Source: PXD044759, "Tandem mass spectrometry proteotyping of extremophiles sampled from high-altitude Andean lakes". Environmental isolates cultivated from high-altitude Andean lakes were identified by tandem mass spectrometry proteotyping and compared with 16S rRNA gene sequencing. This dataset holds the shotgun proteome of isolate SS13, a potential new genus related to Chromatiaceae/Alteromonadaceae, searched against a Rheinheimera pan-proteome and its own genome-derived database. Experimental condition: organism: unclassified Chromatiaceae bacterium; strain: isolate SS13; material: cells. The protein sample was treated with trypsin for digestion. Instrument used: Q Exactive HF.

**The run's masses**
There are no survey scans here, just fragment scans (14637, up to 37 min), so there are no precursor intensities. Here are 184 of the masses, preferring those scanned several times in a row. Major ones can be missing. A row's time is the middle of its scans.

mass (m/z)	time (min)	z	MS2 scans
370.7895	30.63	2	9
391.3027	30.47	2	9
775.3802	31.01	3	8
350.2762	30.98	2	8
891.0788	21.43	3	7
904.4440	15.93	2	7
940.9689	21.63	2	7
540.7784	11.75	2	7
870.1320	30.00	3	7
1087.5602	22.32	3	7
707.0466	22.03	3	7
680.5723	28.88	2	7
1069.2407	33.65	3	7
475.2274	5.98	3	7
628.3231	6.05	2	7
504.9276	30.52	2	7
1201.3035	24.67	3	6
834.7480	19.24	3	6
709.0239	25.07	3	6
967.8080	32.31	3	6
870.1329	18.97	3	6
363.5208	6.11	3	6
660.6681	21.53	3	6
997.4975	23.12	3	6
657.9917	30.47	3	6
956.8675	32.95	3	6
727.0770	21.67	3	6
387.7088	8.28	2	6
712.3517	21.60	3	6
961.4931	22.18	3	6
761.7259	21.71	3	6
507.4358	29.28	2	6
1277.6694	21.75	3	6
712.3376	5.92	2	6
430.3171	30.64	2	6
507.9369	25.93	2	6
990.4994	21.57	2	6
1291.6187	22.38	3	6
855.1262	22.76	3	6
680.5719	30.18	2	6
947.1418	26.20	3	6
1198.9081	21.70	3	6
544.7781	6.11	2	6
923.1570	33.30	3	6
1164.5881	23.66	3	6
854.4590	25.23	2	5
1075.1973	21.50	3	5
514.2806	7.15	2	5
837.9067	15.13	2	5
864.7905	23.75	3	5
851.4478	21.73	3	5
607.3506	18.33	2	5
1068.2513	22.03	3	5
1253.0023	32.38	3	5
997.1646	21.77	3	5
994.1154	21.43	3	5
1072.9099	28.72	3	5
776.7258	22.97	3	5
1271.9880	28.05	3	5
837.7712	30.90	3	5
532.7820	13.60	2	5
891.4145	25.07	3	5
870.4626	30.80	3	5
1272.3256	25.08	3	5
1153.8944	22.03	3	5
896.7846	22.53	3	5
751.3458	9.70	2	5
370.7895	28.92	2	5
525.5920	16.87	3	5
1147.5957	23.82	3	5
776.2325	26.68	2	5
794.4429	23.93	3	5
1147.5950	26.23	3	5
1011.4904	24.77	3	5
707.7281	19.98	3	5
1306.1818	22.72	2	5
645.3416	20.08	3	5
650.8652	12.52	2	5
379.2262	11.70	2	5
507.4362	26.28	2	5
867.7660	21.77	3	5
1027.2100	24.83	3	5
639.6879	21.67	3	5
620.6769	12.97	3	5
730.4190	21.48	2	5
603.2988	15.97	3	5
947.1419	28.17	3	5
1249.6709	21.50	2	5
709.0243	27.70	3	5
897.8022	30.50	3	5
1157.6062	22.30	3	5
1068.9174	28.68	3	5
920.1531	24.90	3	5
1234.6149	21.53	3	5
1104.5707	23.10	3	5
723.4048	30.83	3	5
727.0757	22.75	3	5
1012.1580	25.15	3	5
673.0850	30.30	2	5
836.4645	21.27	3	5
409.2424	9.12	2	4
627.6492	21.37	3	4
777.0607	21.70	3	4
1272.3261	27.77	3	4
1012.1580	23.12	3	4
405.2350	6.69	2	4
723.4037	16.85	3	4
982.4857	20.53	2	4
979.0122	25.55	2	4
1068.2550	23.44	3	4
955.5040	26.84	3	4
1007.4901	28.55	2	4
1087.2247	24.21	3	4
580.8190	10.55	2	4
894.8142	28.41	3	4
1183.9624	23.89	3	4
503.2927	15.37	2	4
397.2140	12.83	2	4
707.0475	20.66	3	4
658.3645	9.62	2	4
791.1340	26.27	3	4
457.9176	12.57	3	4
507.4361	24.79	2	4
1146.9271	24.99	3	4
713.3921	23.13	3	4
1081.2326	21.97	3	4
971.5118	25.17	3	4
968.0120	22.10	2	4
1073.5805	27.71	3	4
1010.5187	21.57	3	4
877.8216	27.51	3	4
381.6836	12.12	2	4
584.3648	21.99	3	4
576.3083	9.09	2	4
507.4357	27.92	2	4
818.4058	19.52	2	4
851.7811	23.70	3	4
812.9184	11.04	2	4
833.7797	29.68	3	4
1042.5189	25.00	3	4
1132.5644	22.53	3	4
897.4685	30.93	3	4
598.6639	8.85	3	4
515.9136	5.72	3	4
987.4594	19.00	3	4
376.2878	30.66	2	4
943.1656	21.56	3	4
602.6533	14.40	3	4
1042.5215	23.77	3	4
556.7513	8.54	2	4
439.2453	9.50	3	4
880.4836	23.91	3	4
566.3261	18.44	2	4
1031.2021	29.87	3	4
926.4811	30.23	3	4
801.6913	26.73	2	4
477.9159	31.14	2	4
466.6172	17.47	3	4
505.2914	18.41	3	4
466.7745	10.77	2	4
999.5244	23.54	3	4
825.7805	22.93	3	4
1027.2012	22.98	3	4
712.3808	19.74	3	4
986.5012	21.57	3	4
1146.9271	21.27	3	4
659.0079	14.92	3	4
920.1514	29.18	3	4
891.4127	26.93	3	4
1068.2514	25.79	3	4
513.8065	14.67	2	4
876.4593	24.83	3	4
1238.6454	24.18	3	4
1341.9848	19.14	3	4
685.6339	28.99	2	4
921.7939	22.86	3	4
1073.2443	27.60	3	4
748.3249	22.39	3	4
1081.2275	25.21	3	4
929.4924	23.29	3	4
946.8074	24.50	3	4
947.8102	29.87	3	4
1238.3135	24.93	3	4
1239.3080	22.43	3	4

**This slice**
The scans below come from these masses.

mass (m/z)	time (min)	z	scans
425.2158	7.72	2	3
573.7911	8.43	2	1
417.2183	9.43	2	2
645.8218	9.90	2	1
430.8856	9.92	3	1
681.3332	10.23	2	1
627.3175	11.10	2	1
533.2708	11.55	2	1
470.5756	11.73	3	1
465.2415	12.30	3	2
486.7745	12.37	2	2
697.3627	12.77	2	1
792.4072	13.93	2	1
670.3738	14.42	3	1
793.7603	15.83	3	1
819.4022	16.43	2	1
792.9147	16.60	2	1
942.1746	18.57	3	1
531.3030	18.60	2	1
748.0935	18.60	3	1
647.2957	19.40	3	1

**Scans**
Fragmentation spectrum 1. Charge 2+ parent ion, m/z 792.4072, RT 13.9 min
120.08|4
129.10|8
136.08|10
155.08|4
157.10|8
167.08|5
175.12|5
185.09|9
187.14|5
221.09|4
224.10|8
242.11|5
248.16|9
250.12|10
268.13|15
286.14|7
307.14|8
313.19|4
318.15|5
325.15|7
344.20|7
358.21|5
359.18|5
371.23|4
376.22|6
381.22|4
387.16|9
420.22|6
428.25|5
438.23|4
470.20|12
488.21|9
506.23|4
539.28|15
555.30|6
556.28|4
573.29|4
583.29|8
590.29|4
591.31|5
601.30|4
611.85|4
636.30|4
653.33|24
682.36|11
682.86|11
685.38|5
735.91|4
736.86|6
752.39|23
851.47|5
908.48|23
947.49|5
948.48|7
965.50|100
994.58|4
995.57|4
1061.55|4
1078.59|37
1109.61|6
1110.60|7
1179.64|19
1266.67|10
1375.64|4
Top candidate: YGPSTIGGVVNYQTK
Confidence: 99%
Annotated peaks: y1-H2O = 129.10, immonium Y = 136.08, int(GP) = 155.08, int(GV) = 157.10, int(PS-H2O) = 167.08, int(PS) = 185.09, b2 = 221.09, int(GPS-H2O) = 224.10, int(GPS) = 242.11, y2 = 248.16, int(PST-H2O) = 268.13, int(PST) = 286.14, int(VVN) = 313.19, b3 = 318.15, y3-H2O = 358.21, y3 = 376.22, b4-H2O = 387.16, b5-H2O = 488.21, y4 = 539.28, b6-H2O = 601.30, y5-NH3 = 636.30, y5 = 653.33, y13++ = 682.36, y13++ iso1 = 682.86, y6 = 752.39, y7 = 851.47, y8 = 908.48, y9-H2O = 947.49, y9-NH3 = 948.48, y9 = 965.50, y10-NH3 = 1061.55, y10 = 1078.59, y11 = 1179.64, y12 = 1266.67

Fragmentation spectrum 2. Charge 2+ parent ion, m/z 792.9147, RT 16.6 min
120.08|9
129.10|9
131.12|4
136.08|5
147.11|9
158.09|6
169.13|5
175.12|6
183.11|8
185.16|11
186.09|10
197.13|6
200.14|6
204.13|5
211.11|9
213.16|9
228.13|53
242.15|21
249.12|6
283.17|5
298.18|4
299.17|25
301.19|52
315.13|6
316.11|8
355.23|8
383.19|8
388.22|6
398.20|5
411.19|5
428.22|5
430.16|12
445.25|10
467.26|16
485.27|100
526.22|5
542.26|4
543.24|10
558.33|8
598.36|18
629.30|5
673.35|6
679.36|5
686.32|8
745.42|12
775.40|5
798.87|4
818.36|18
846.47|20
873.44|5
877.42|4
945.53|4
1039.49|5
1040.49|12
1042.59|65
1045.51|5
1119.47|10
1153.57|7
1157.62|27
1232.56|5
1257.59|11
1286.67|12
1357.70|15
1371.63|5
Top candidate: INAEDPVTFIPSPGK
Confidence: 99%
Annotated peaks: immonium F = 120.08, y1-H2O = 129.10, y1 = 147.11, int(NA-CO) = 158.09, int(PV-CO) = 169.13, int(NA) = 186.09, int(PV) = 197.13, a2 = 200.14, y2 = 204.13, b2-NH3 = 211.11, b2 = 228.13, int(TF) = 249.12, y3-H2O = 283.17, int(PVT) = 298.18, b3 = 299.17, y3 = 301.19, int(NAE) = 315.13, int(AED) = 316.11, y4 = 388.22, b4-NH3 = 411.19, b4 = 428.22, int(NAED) = 430.16, int(PVTF) = 445.25, y5-H2O = 467.26, y5 = 485.27, b5-NH3 = 526.22, b5 = 543.24, int(PVTFI) = 558.33, y6 = 598.36, y13++ = 679.36, y7 = 745.42, y8 = 846.47, y9 = 945.53, y10 = 1042.59, y11 = 1157.62, y12 = 1286.67, y13 = 1357.70

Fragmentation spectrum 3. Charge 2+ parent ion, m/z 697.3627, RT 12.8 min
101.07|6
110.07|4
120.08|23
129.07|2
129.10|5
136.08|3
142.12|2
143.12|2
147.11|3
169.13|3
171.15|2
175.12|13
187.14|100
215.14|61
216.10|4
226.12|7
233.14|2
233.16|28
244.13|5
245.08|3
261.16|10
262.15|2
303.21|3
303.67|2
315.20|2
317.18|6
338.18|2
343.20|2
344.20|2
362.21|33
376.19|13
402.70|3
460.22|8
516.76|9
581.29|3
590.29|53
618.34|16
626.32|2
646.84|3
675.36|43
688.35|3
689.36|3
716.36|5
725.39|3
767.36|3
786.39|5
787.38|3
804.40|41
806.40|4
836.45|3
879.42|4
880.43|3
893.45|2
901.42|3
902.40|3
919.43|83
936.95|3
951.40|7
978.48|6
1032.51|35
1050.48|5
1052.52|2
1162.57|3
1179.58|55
Top candidate: TIFIDEGPSMKR
Confidence: 99%
Annotated peaks: immonium F = 120.08, y1 = 175.12, a2 = 187.14, b2 = 215.14, int(IF-CO) = 233.16, int(DE) = 245.08, int(IF) = 261.16, y2 = 303.21, y6++ = 338.18, b3-H2O = 344.20, b3 = 362.21, int(FID) = 376.19, y7++ = 402.70, y8++ = 460.22, y9++ = 516.76, y10-H2O++ = 581.29, y10++ = 590.29, y5 = 618.34, y11++ = 646.84, y6 = 675.36, y7-H2O = 786.39, y7-NH3 = 787.38, y7 = 804.40, y8-H2O = 901.42, y8-NH3 = 902.40, y8 = 919.43, y9 = 1032.51, y10 = 1179.58

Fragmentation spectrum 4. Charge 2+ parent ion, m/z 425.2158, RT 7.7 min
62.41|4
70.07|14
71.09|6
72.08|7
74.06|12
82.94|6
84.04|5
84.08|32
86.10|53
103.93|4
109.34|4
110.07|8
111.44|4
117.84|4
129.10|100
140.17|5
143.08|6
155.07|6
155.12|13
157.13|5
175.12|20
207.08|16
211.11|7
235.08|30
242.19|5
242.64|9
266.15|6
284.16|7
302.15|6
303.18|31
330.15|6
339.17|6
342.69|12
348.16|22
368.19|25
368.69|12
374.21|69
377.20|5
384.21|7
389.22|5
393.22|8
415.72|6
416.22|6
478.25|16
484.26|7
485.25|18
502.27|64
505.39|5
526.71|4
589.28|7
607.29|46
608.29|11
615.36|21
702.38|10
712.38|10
Top candidate: M(+15.99)SIQAGAR
Confidence: 99%
Annotated peaks: immonium Q-NH3 = 84.04, immonium L/I = 86.10, y1 = 175.12, a2 = 207.08, b2 = 235.08, b3-CH4SO = 284.16, y3 = 303.18, b3-H2O = 330.15, y7-H2O++ = 342.69, b3 = 348.16, y4 = 374.21, precursor-CH4SO++ = 393.22, y5-NH3 = 485.25, y5 = 502.27, y6 = 615.36, y7 = 702.38

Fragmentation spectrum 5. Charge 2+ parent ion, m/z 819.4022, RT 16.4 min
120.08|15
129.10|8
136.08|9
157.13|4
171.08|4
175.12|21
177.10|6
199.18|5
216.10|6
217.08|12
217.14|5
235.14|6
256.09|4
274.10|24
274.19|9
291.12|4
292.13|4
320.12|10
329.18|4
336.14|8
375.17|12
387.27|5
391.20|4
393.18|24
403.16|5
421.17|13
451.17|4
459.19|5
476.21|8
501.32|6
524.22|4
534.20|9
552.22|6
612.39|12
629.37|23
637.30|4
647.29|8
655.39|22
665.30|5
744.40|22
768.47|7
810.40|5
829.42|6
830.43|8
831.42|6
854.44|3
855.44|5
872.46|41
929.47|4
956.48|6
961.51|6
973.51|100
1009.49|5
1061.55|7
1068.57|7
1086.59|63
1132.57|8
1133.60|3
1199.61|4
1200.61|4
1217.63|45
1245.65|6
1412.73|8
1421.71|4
Top candidate: TDGFMLTQDQNLVR
Confidence: 99%
Annotated peaks: immonium F = 120.08, y1 = 175.12, b2 = 217.08, b3-H2O = 256.09, b3 = 274.10, y2 = 274.19, int(DGF) = 320.12, int(GFM) = 336.14, y3 = 387.27, a4 = 393.18, b4-H2O = 403.16, b4 = 421.17, int(DGFM) = 451.17, y4 = 501.32, a5 = 524.22, b5-H2O = 534.20, b5 = 552.22, y5 = 629.37, a6 = 637.30, b6-H2O = 647.29, b6 = 665.30, y6 = 744.40, precursor-H2O++ = 810.40, y7-H2O = 854.44, y7-NH3 = 855.44, y7 = 872.46, y8-NH3 = 956.48, y8 = 973.51, y9 = 1086.59, y10-H2O = 1199.61, y10-NH3 = 1200.61, y10 = 1217.63, y12 = 1421.71

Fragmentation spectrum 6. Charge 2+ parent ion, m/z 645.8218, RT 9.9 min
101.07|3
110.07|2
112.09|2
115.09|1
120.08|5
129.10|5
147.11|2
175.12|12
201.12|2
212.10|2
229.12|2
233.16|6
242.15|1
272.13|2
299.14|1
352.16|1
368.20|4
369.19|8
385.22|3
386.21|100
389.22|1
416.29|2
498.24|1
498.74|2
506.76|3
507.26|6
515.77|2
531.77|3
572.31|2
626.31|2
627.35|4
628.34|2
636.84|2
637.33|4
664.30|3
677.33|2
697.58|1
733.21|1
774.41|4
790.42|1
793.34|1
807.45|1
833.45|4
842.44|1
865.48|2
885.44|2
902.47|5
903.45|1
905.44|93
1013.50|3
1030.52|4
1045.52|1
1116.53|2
Top candidate: VERLEYDPNR
Confidence: 75%
Close rivals: VERIEYDPNR (confidence 10%)
Annotated peaks (top candidate): immonium R-NH3 = 112.09, y1 = 175.12, a2 = 201.12, int(PN) = 212.10, b2 = 229.12, y2-NH3 = 272.13, y3-H2O = 368.20, y3-NH3 = 369.19, b3 = 385.22, y3 = 386.21, y8++ = 531.77, b5 = 627.35, y5 = 664.30, b6 = 790.42, b7 = 905.44, b9 = 1116.53

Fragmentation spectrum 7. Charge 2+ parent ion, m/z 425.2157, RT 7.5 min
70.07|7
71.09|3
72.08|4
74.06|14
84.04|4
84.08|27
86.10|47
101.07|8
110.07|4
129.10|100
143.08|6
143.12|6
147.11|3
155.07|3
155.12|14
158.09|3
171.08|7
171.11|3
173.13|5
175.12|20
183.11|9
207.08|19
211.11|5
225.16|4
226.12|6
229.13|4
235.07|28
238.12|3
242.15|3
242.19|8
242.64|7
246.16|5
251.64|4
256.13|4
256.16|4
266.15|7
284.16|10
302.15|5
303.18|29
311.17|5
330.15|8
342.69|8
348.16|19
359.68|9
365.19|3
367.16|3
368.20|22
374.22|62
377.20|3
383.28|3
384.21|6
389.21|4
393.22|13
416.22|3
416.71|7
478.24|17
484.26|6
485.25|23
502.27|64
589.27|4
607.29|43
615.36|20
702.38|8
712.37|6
Same precursor as scan 4 and at about the same time. Shared peaks include scan 4's b2, b3, y1, y3, y4, y5, y6 and y7.
Top candidate: M(+15.99)SIQAGAR
Confidence: 99%
Annotated peaks: immonium Q-NH3 = 84.04, immonium L/I = 86.10, immonium Q = 101.07, y1-NH3 = 158.09, b2-CH4SO = 171.08, y1 = 175.12, a2 = 207.08, y2-NH3 = 229.13, b2 = 235.07, int(IQ) = 242.15, y2 = 246.16, y5++ = 251.64, b3-CH4SO = 284.16, y3 = 303.18, b3-H2O = 330.15, y7-H2O++ = 342.69, b3 = 348.16, y4 = 374.22, precursor-CH4SO++ = 393.22, precursor-NH3++ = 416.71, y5-NH3 = 485.25, y5 = 502.27, y6 = 615.36, y7 = 702.38

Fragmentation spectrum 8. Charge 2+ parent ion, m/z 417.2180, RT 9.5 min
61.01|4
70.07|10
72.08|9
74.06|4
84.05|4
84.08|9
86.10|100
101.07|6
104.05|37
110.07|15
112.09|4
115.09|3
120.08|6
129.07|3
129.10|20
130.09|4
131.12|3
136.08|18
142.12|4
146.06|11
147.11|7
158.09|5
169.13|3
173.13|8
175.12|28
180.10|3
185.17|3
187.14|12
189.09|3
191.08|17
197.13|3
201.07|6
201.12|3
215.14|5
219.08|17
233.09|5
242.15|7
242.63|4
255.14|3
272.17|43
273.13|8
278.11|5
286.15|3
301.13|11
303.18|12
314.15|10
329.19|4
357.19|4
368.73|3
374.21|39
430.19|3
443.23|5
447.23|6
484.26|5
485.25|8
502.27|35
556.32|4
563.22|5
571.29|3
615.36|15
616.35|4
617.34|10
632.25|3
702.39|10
Compared with scan 7, this peptide measures about 16.00 Da lighter. Shared peaks include scan 7's y1, y3, y4, y5, y6 and y7. Moved by the same mass: scan 7's b2 to 219.08.
Top candidate: MSIQAGAR
Confidence: 99%
Annotated peaks: immonium Q-NH3 = 84.05, immonium L/I = 86.10, immonium Q = 101.07, immonium M = 104.05, immonium R-NH3 = 112.09, int(AG) = 129.07, y1-NH3 = 158.09, int(SI-CO) = 173.13, y1 = 175.12, a2 = 191.08, b2-H2O = 201.07, int(SI) = 201.12, b2 = 219.08, int(IQ) = 242.15, y3-NH3 = 286.15, y3 = 303.18, b3-H2O = 314.15, y4-NH3 = 357.19, y4 = 374.21, y5-NH3 = 485.25, y5 = 502.27, y6 = 615.36, y7 = 702.39

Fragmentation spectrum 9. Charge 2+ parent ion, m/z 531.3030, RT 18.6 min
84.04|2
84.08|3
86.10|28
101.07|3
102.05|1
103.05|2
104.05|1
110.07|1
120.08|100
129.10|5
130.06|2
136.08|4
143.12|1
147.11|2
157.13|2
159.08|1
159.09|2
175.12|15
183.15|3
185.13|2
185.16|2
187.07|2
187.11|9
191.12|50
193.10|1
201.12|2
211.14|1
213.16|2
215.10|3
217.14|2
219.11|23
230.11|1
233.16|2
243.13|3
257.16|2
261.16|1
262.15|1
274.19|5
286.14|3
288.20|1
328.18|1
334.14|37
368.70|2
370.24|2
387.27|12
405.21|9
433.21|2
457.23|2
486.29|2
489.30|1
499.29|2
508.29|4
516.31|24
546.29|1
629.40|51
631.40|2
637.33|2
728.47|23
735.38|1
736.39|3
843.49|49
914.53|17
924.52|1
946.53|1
Top candidate: FADVLELVR
Confidence: 99%
Annotated peaks: immonium E-H2O = 84.04, immonium L/I = 86.10, immonium E = 102.05, immonium F = 120.08, int(AD-CO) = 159.08, y1 = 175.12, int(VL-CO) = 185.16, int(AD) = 187.07, int(DV-CO) = 187.11, a2 = 191.12, int(VL) = 213.16, int(DV) = 215.10, b2 = 219.11, int(LE) = 243.13, y2-NH3 = 257.16, y2 = 274.19, int(ADV) = 286.14, int(DVL) = 328.18, b3 = 334.14, y3-NH3 = 370.24, y3 = 387.27, a4 = 405.21, b4 = 433.21, y4-NH3 = 499.29, y4 = 516.31, b5 = 546.29, y5 = 629.40, y6 = 728.47, y7 = 843.49, y8 = 914.53

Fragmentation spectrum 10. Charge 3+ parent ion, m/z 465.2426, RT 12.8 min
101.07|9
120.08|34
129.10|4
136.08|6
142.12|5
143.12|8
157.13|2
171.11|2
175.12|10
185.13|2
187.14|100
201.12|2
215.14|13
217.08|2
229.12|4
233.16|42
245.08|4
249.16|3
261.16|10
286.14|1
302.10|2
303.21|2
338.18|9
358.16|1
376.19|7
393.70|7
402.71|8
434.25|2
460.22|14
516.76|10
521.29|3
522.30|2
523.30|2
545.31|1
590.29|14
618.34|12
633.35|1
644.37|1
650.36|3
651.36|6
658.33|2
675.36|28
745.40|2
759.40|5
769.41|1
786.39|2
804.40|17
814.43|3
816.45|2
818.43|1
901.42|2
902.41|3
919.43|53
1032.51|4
Same neutral mass as scan 3, at another charge and at about the same time. Shared peaks include scan 3's y6++, y7, y7++, y8, y8++, y9, y9++ and y10++.
Top candidate: TIFIDEGPSMKR
Confidence: 99%
Annotated peaks: immonium F = 120.08, y1 = 175.12, a2 = 187.14, int(ID-CO) = 201.12, b2 = 215.14, int(DE-CO) = 217.08, int(ID) = 229.12, int(IF-CO) = 233.16, int(DE) = 245.08, int(IF) = 261.16, int(DEG) = 302.10, y2 = 303.21, y6++ = 338.18, int(IDE) = 358.16, int(FID) = 376.19, y7-H2O++ = 393.70, y7++ = 402.71, y3 = 434.25, y8++ = 460.22, y9++ = 516.76, y4 = 521.29, y10++ = 590.29, y5 = 618.34, y6-NH3 = 658.33, y6 = 675.36, y7-H2O = 786.39, y7 = 804.40, y8-H2O = 901.42, y8-NH3 = 902.41, y8 = 919.43, y9 = 1032.51

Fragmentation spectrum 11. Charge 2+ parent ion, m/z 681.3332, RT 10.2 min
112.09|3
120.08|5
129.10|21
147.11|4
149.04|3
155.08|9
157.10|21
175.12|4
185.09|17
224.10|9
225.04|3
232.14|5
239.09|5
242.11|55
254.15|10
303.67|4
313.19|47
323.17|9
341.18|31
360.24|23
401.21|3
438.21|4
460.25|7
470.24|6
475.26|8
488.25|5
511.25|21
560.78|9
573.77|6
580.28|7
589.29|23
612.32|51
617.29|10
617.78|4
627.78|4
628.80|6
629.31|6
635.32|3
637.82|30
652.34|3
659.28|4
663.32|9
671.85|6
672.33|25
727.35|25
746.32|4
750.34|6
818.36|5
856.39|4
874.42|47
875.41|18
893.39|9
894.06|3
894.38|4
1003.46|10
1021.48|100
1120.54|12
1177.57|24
Top candidate: SPGVFFDHDRGK
Confidence: 99%
Annotated peaks: immonium R-NH3 = 112.09, immonium F = 120.08, y1-H2O = 129.10, y1 = 147.11, int(PG) = 155.08, a2 = 157.10, b2 = 185.09, b3-H2O = 224.10, b3 = 242.11, int(PGV) = 254.15, a4 = 313.19, b4-H2O = 323.17, b4 = 341.18, y3 = 360.24, a5 = 460.25, b5-H2O = 470.24, y4 = 475.26, b5 = 488.25, y8++ = 511.25, y9++ = 560.78, y10-H2O++ = 580.28, y10++ = 589.29, y5 = 612.32, y11-NH3++ = 629.31, b6 = 635.32, y11++ = 637.82, precursor-H2O++ = 672.33, y6 = 727.35, b7 = 750.34, y7-H2O = 856.39, y7 = 874.42, y8-H2O = 1003.46, y8 = 1021.48, y9 = 1120.54, y10 = 1177.57

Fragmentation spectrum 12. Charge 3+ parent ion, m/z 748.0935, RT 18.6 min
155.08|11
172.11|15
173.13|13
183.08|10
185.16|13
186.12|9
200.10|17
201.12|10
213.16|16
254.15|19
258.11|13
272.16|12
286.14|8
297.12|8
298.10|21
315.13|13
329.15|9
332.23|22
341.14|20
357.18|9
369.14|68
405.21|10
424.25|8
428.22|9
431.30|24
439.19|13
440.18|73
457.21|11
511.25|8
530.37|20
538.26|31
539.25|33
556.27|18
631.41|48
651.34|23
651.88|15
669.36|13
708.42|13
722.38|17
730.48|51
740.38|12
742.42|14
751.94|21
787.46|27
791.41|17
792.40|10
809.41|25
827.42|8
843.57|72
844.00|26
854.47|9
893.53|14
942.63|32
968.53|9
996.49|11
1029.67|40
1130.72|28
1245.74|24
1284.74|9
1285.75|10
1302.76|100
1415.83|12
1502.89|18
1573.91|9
Top candidate: QADAAVLASLGDTSVLVTVVGKK
Confidence: 99%
Annotated peaks: a2 = 172.11, int(SL-CO) = 173.13, b2-NH3 = 183.08, int(VL-CO) = 185.16, int(GK) = 186.12, b2 = 200.10, int(SL) = 201.12, int(VL) = 213.16, int(LAS-H2O) = 254.15, int(ADA) = 258.11, int(LAS) = 272.16, int(LGD) = 286.14, b3-H2O = 297.12, b3-NH3 = 298.10, b3 = 315.13, int(ADAA) = 329.15, y3 = 332.23, int(DAAV) = 357.18, b4-NH3 = 369.14, y4 = 431.30, b5-H2O = 439.19, b5-NH3 = 440.18, b5 = 457.21, y5 = 530.37, b6-H2O = 538.26, b6-NH3 = 539.25, b6 = 556.27, y6 = 631.41, b7-H2O = 651.34, y13++ = 651.88, b7 = 669.36, y14++ = 708.42, b8-H2O = 722.38, y7 = 730.48, precursor-NH3+++ = 742.42, y15++ = 751.94, y16++ = 787.46, b9-H2O = 809.41, b9 = 827.42, y8 = 843.57, y17++ = 844.00, y18++ = 893.53, y9 = 942.63, y10 = 1029.67, y11 = 1130.72, y12 = 1245.74, y13-H2O = 1284.74, y13-NH3 = 1285.75, y13 = 1302.76, y14 = 1415.83, y15 = 1502.89, y16 = 1573.91

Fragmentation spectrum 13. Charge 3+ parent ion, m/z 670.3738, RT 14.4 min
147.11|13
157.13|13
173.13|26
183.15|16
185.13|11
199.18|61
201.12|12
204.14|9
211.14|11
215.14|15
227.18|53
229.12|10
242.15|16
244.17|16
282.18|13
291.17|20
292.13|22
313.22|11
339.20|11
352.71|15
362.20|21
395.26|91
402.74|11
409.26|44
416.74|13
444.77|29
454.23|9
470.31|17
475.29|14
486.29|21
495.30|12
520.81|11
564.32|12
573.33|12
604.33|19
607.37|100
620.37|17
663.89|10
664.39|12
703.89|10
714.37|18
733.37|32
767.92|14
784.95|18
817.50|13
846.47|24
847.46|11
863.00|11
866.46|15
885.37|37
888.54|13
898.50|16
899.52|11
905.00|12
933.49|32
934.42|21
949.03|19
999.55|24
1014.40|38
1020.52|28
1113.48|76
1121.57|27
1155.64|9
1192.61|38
Top candidate: SLLRHPLATSTLEELAAGK isolated at M+2
Confidence: 90%
Annotated peaks: y1 = 147.11, a2 = 173.13, b2 = 201.12, y2 = 204.14, int(PLA) = 282.18, b6++ = 352.71, b7++ = 409.26, b8++ = 444.77, b4 = 470.31, b9-H2O++ = 486.29, b9++ = 495.30, b5 = 607.37, b7 = 817.50, y16++ = 847.46, b8 = 888.54

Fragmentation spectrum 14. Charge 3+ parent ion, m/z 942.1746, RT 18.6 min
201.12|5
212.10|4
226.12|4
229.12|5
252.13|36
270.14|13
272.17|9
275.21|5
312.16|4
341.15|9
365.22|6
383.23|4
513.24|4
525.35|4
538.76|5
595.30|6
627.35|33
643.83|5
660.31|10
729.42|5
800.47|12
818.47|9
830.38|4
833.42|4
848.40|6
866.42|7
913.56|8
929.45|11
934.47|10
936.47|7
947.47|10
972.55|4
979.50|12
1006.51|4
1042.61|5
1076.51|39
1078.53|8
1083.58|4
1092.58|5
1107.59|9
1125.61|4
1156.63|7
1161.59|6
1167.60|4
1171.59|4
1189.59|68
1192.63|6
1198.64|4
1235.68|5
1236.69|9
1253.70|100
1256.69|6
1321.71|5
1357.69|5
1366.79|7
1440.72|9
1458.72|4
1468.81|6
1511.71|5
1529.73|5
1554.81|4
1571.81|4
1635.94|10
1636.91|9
Top candidate: LFDHFSTVELPATIPNEIFQHLKK
Confidence: 99%
Annotated peaks: int(TV) = 201.12, int(PN) = 212.10, int(VE) = 229.12, int(PAT-H2O) = 252.13, int(PAT) = 270.14, y2 = 275.21, int(PNE) = 341.15, int(LPAT) = 383.23, b4 = 513.24, y4 = 525.35, b9++ = 538.76, b10++ = 595.30, y10++ = 627.35, b11++ = 643.83, b5 = 660.31, y6 = 800.47, y14++ = 818.47, b7-H2O = 830.38, b7 = 848.40, y7 = 913.56, b8-H2O = 929.45, b8 = 947.47, y8 = 1042.61, b9 = 1076.51, y9 = 1156.63, b10-H2O = 1171.59, b10 = 1189.59, y10-H2O = 1235.68, y10-NH3 = 1236.69, y10 = 1253.70, b12 = 1357.69, y11 = 1366.79, b13-H2O = 1440.72, b13 = 1458.72, b14 = 1571.81, y14 = 1635.94

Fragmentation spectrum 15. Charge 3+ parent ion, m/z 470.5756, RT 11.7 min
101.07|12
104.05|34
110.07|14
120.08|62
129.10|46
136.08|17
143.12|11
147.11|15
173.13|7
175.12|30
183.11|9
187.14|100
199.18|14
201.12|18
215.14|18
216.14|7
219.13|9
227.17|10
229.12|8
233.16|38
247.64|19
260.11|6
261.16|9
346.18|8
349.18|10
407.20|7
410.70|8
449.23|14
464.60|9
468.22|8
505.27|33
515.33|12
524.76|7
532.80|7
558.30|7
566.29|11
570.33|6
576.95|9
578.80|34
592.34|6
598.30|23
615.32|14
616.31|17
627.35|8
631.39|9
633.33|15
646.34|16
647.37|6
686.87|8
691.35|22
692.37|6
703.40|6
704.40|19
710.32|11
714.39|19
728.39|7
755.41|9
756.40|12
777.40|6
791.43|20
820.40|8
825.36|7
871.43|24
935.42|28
Against scan 3, the neutral mass is about 15.99 Da heavier. Recurring here: that scan's b2 and y1. Moved by the same mass, divided by the ion's charge: that scan's y6 to 691.35, y6++ to 346.18, y7 to 820.40, y7++ to 410.70, y8 to 935.42.
Top candidate: TIFIDEGPSM(+15.99)KR
Confidence: 98%
Annotated peaks: immonium M = 104.05, immonium F = 120.08, y1 = 175.12, a2 = 187.14, b2 = 215.14, y6++ = 346.18, y7++ = 410.70, y8++ = 468.22, y9++ = 524.76, y10-CH4SO++ = 566.29, y10++ = 598.30, y6-CH4SO = 627.35, y6 = 691.35, y7-CH4SO = 756.40, y7 = 820.40, y8-CH4SO = 871.43, y8 = 935.42

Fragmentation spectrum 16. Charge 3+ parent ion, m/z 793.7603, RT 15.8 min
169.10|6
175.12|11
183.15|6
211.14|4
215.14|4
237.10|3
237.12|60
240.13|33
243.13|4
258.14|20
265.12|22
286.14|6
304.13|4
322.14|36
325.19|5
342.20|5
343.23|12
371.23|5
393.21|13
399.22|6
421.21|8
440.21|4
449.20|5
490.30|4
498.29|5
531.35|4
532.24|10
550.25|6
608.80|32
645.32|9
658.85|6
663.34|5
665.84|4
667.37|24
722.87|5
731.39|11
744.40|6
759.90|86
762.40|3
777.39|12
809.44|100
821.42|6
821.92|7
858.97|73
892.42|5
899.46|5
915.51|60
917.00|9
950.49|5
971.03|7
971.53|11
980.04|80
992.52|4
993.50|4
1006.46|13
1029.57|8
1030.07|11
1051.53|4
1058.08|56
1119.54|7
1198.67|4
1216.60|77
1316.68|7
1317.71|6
Top candidate: TYGVELVVGQPQVAYRETITR
Confidence: 99%
Annotated peaks: y1 = 175.12, int(TI) = 215.14, a2 = 237.12, int(EL) = 243.13, b2 = 265.12, int(GVE) = 286.14, b3-H2O = 304.13, b3 = 322.14, int(PQV) = 325.19, int(VEL) = 342.20, a4 = 393.21, int(GVEL) = 399.22, b4 = 421.21, int(YGVE) = 449.20, y4 = 490.30, b5-H2O = 532.24, b5 = 550.25, b6-H2O = 645.32, y11-NH3++ = 658.85, b6 = 663.34, y11++ = 667.37, y12-NH3++ = 722.87, y12++ = 731.39, b7-H2O = 744.40, y13++ = 759.90, b7 = 762.40, y14++ = 809.44, y15++ = 858.97, y16++ = 915.51, y17-H2O++ = 971.03, y17-H2O++ iso1 = 971.53, y17++ = 980.04, y8-NH3 = 992.52, y18++ = 1029.57, y18++ iso1 = 1030.07, y19++ = 1058.08

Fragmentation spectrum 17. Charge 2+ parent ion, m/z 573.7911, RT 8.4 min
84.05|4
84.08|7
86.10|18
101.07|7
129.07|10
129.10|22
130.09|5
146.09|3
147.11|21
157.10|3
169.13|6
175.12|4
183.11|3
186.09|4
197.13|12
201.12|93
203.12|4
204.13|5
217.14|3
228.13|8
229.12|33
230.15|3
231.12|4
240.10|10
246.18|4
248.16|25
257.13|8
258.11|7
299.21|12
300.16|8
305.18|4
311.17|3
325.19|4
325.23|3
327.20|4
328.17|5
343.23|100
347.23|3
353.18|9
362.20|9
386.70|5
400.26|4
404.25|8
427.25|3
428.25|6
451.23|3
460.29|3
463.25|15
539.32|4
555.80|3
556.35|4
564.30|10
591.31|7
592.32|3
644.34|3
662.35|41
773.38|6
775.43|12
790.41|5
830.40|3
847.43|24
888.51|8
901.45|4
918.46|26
Top candidate: DIAGQAQTGTGK
Confidence: 99%
Annotated peaks: immonium Q-NH3 = 84.05, immonium K-NH3 = 84.08, immonium L/I = 86.10, immonium Q = 101.07, int(AG) = 129.07, y1-H2O = 129.10, y1-NH3 = 130.09, y1 = 147.11, int(GQ) = 186.09, a2 = 201.12, y2 = 204.13, b2 = 229.12, int(AGQ) = 257.13, b3 = 300.16, y3 = 305.18, y4 = 362.20, y8-H2O++ = 386.70, y5 = 463.25, y6 = 591.31, y7-H2O = 644.34, y7 = 662.35, y8-NH3 = 773.38, y8 = 790.41, y9-NH3 = 830.40, y9 = 847.43, y10 = 918.46

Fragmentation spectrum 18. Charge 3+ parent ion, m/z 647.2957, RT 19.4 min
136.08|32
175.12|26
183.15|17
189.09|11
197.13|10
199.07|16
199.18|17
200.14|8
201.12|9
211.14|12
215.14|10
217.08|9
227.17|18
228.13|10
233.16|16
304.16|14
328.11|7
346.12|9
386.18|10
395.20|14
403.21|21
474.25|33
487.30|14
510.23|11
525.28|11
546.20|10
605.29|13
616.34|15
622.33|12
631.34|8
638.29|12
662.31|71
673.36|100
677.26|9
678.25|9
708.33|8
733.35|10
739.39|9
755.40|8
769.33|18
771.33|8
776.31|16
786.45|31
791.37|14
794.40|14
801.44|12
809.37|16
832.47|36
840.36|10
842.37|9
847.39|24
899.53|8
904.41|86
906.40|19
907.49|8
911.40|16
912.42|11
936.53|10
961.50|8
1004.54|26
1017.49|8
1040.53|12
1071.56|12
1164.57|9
Top candidate: ETDAEMVFIGGGAGMAPMR
Confidence: 99%
Annotated peaks: y1 = 175.12, int(IGG) = 228.13, b3-H2O = 328.11, b3 = 346.12, y3-NH3 = 386.18, y3 = 403.21, y4 = 474.25, b5 = 546.20, y5 = 605.29, y6 = 662.31, b6 = 677.26, y7 = 733.35, b7 = 776.31, y9 = 847.39, y10 = 904.41, y11 = 1017.49, y12 = 1164.57

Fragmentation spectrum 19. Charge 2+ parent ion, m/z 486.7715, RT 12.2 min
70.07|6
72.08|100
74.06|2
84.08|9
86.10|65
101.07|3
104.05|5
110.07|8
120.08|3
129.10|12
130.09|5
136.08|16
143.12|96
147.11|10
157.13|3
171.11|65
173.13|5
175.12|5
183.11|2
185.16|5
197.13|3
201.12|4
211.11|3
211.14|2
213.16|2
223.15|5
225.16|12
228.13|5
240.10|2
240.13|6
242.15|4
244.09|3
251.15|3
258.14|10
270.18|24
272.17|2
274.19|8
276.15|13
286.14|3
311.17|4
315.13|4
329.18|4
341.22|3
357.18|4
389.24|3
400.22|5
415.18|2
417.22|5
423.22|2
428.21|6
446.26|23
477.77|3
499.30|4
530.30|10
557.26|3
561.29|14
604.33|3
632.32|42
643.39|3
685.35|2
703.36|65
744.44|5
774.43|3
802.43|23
Top candidate: GLVAADGLEK
Confidence: 99%
Annotated peaks: immonium V = 72.08, immonium K-NH3 = 84.08, immonium L/I = 86.10, y1-H2O = 129.10, y1-NH3 = 130.09, a2 = 143.12, y1 = 147.11, b2 = 171.11, int(LV-CO) = 185.16, int(LV) = 213.16, int(VAA) = 242.15, int(ADG) = 244.09, y2-H2O = 258.14, b3 = 270.18, y2 = 276.15, int(DGL) = 286.14, int(AADG) = 315.13, b4 = 341.22, int(VAAD) = 357.18, y3 = 389.24, int(DGLE) = 415.18, y4 = 446.26, precursor-H2O++ = 477.77, y5 = 561.29, y6 = 632.32, y7-H2O = 685.35, y7 = 703.36, y8 = 802.43

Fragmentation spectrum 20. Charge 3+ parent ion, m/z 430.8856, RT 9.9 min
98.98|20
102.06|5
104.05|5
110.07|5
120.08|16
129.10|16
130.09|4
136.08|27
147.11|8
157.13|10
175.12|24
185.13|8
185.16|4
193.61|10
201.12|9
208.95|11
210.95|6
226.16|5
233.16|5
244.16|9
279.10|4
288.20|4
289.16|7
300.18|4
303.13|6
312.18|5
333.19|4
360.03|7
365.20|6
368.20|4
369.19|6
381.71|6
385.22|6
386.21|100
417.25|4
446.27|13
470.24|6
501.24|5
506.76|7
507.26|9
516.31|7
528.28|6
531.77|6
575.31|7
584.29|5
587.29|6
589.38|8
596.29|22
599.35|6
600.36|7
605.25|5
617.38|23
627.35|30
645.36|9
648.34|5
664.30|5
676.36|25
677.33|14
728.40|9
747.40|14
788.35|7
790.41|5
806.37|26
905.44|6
Top candidate: VERLEYDPNR
Confidence: 85%
Close rivals: VERIEYDPNR (confidence 15%)
Annotated peaks (top candidate): immonium E = 102.06, immonium Y = 136.08, y1 = 175.12, y3++ = 193.61, a2 = 201.12, int(YD) = 279.10, y2 = 289.16, y3-H2O = 368.20, y3-NH3 = 369.19, b3 = 385.22, y3 = 386.21, y4 = 501.24, int(ERLE) = 528.28, y8++ = 531.77, y9-H2O++ = 587.29, y9++ = 596.29, a5 = 599.35, b5 = 627.35, y5 = 664.30, b6 = 790.41, b7 = 905.44

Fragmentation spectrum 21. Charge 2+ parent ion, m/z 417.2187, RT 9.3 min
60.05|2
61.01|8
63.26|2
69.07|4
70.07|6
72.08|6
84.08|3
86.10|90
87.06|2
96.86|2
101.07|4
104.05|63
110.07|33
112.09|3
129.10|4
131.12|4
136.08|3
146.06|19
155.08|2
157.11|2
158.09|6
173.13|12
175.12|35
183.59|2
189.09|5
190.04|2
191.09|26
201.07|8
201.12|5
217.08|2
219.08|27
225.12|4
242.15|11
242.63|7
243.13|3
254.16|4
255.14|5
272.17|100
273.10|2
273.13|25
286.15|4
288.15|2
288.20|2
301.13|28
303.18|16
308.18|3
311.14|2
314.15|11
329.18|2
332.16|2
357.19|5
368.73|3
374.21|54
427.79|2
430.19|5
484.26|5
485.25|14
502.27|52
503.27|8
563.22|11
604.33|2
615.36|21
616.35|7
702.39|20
The same precursor as scan 8 and at about the same time. The peaks in common include that scan's b2, y1, y3, y4, y5, y6 and y7.
Top candidate: MSIQAGAR
Confidence: 99%
Annotated peaks: immonium S = 60.05, immonium L/I = 86.10, immonium Q = 101.07, immonium M = 104.05, immonium R-NH3 = 112.09, y1-H2O = 157.11, y1-NH3 = 158.09, int(SI-CO) = 173.13, y1 = 175.12, a2 = 191.09, b2-H2O = 201.07, int(SI) = 201.12, b2 = 219.08, int(IQ) = 242.15, y3-NH3 = 286.15, y3 = 303.18, y6++ = 308.18, b3-H2O = 314.15, int(SIQ) = 329.18, b3 = 332.16, y4-NH3 = 357.19, y4 = 374.21, y5-NH3 = 485.25, y5 = 502.27, y6 = 615.36, y7 = 702.39

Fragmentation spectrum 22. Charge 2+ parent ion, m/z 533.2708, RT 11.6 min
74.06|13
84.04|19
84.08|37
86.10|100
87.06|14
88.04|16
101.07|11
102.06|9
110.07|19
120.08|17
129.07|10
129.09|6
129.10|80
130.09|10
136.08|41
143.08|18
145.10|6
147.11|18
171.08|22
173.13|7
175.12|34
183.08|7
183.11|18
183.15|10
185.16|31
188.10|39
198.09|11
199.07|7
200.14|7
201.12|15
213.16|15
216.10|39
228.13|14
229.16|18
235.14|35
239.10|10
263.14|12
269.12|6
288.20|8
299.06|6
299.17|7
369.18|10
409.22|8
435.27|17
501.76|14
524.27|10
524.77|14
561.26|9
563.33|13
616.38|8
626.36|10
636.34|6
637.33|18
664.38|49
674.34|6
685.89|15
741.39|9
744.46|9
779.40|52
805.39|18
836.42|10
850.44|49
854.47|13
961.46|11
Top candidate: NTADTQFIR
Confidence: 99%
Annotated peaks: immonium T = 74.06, immonium Q-NH3 = 84.04, immonium L/I = 86.10, a1 = 87.06, immonium D = 88.04, immonium Q = 101.07, immonium F = 120.08, y1 = 175.12, a2 = 188.10, b2-H2O = 198.09, b2-NH3 = 199.07, b2 = 216.10, b3-H2O = 269.12, y2 = 288.20, y3 = 435.27, precursor-H2O++ = 524.27, y4 = 563.33, y5 = 664.38, y6 = 779.40, y7 = 850.44

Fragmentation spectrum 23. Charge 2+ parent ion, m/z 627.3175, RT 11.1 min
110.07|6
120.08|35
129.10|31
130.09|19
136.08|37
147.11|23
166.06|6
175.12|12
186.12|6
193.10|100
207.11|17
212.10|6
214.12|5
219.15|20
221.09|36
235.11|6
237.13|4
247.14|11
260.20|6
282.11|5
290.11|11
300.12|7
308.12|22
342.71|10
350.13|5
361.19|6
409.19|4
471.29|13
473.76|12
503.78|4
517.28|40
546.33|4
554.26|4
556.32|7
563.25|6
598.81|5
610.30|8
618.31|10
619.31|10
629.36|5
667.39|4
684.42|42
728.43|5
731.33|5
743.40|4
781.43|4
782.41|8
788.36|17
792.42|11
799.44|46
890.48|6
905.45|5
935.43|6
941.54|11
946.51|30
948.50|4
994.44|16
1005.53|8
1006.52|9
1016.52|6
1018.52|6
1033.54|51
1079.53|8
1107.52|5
Top candidate: GYSFDGRPNIK
Confidence: 99%
Annotated peaks: immonium F = 120.08, y1-H2O = 129.10, y1-NH3 = 130.09, immonium Y = 136.08, y1 = 147.11, a2 = 193.10, int(SF-CO) = 207.11, int(PN) = 212.10, b2 = 221.09, int(SF) = 235.11, y2 = 260.20, b3-H2O = 290.11, b3 = 308.12, y6++ = 342.71, int(SFD) = 350.13, y4 = 471.29, y8++ = 473.76, y9++ = 517.28, b10++ = 554.26, y10++ = 598.81, precursor-H2O++ = 618.31, y6-NH3 = 667.39, y6 = 684.42, y7-H2O = 781.43, y7-NH3 = 782.41, y7 = 799.44, y8 = 946.51, b9 = 994.44, y9-NH3 = 1016.52, y9 = 1033.54, a10 = 1079.53, b10 = 1107.52
Looks chimeric with: FVNVVM(+15.99)VDGKK/2 at m/z 626.34, with b2 = 247.14, b3 = 361.19, y5 = 546.33, y7 = 792.42, y9 = 1005.53

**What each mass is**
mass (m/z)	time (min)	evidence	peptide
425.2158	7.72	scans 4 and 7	M(+15.99)SIQAGAR
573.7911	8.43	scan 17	DIAGQAQTGTGK
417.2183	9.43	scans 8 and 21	MSIQAGAR
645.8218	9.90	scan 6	VERLEYDPNR (I or L uncertain)
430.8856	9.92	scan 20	VERLEYDPNR
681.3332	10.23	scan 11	SPGVFFDHDRGK
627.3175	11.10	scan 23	GYSFDGRPNIK
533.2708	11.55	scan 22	NTADTQFIR
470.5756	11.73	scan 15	TIFIDEGPSM(+15.99)KR
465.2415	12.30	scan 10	TIFIDEGPSMKR
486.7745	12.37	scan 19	GLVAADGLEK
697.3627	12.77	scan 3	TIFIDEGPSMKR
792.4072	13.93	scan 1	YGPSTIGGVVNYQTK
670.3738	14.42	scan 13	SLLRHPLATSTLEELAAGK isolated at M+2
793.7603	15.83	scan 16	TYGVELVVGQPQVAYRETITR
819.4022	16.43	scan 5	TDGFMLTQDQNLVR
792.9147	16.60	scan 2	INAEDPVTFIPSPGK
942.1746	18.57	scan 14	LFDHFSTVELPATIPNEIFQHLKK
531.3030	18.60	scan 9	FADVLELVR
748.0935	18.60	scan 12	QADAAVLASLGDTSVLVTVVGKK
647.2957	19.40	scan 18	ETDAEMVFIGGGAGMAPMR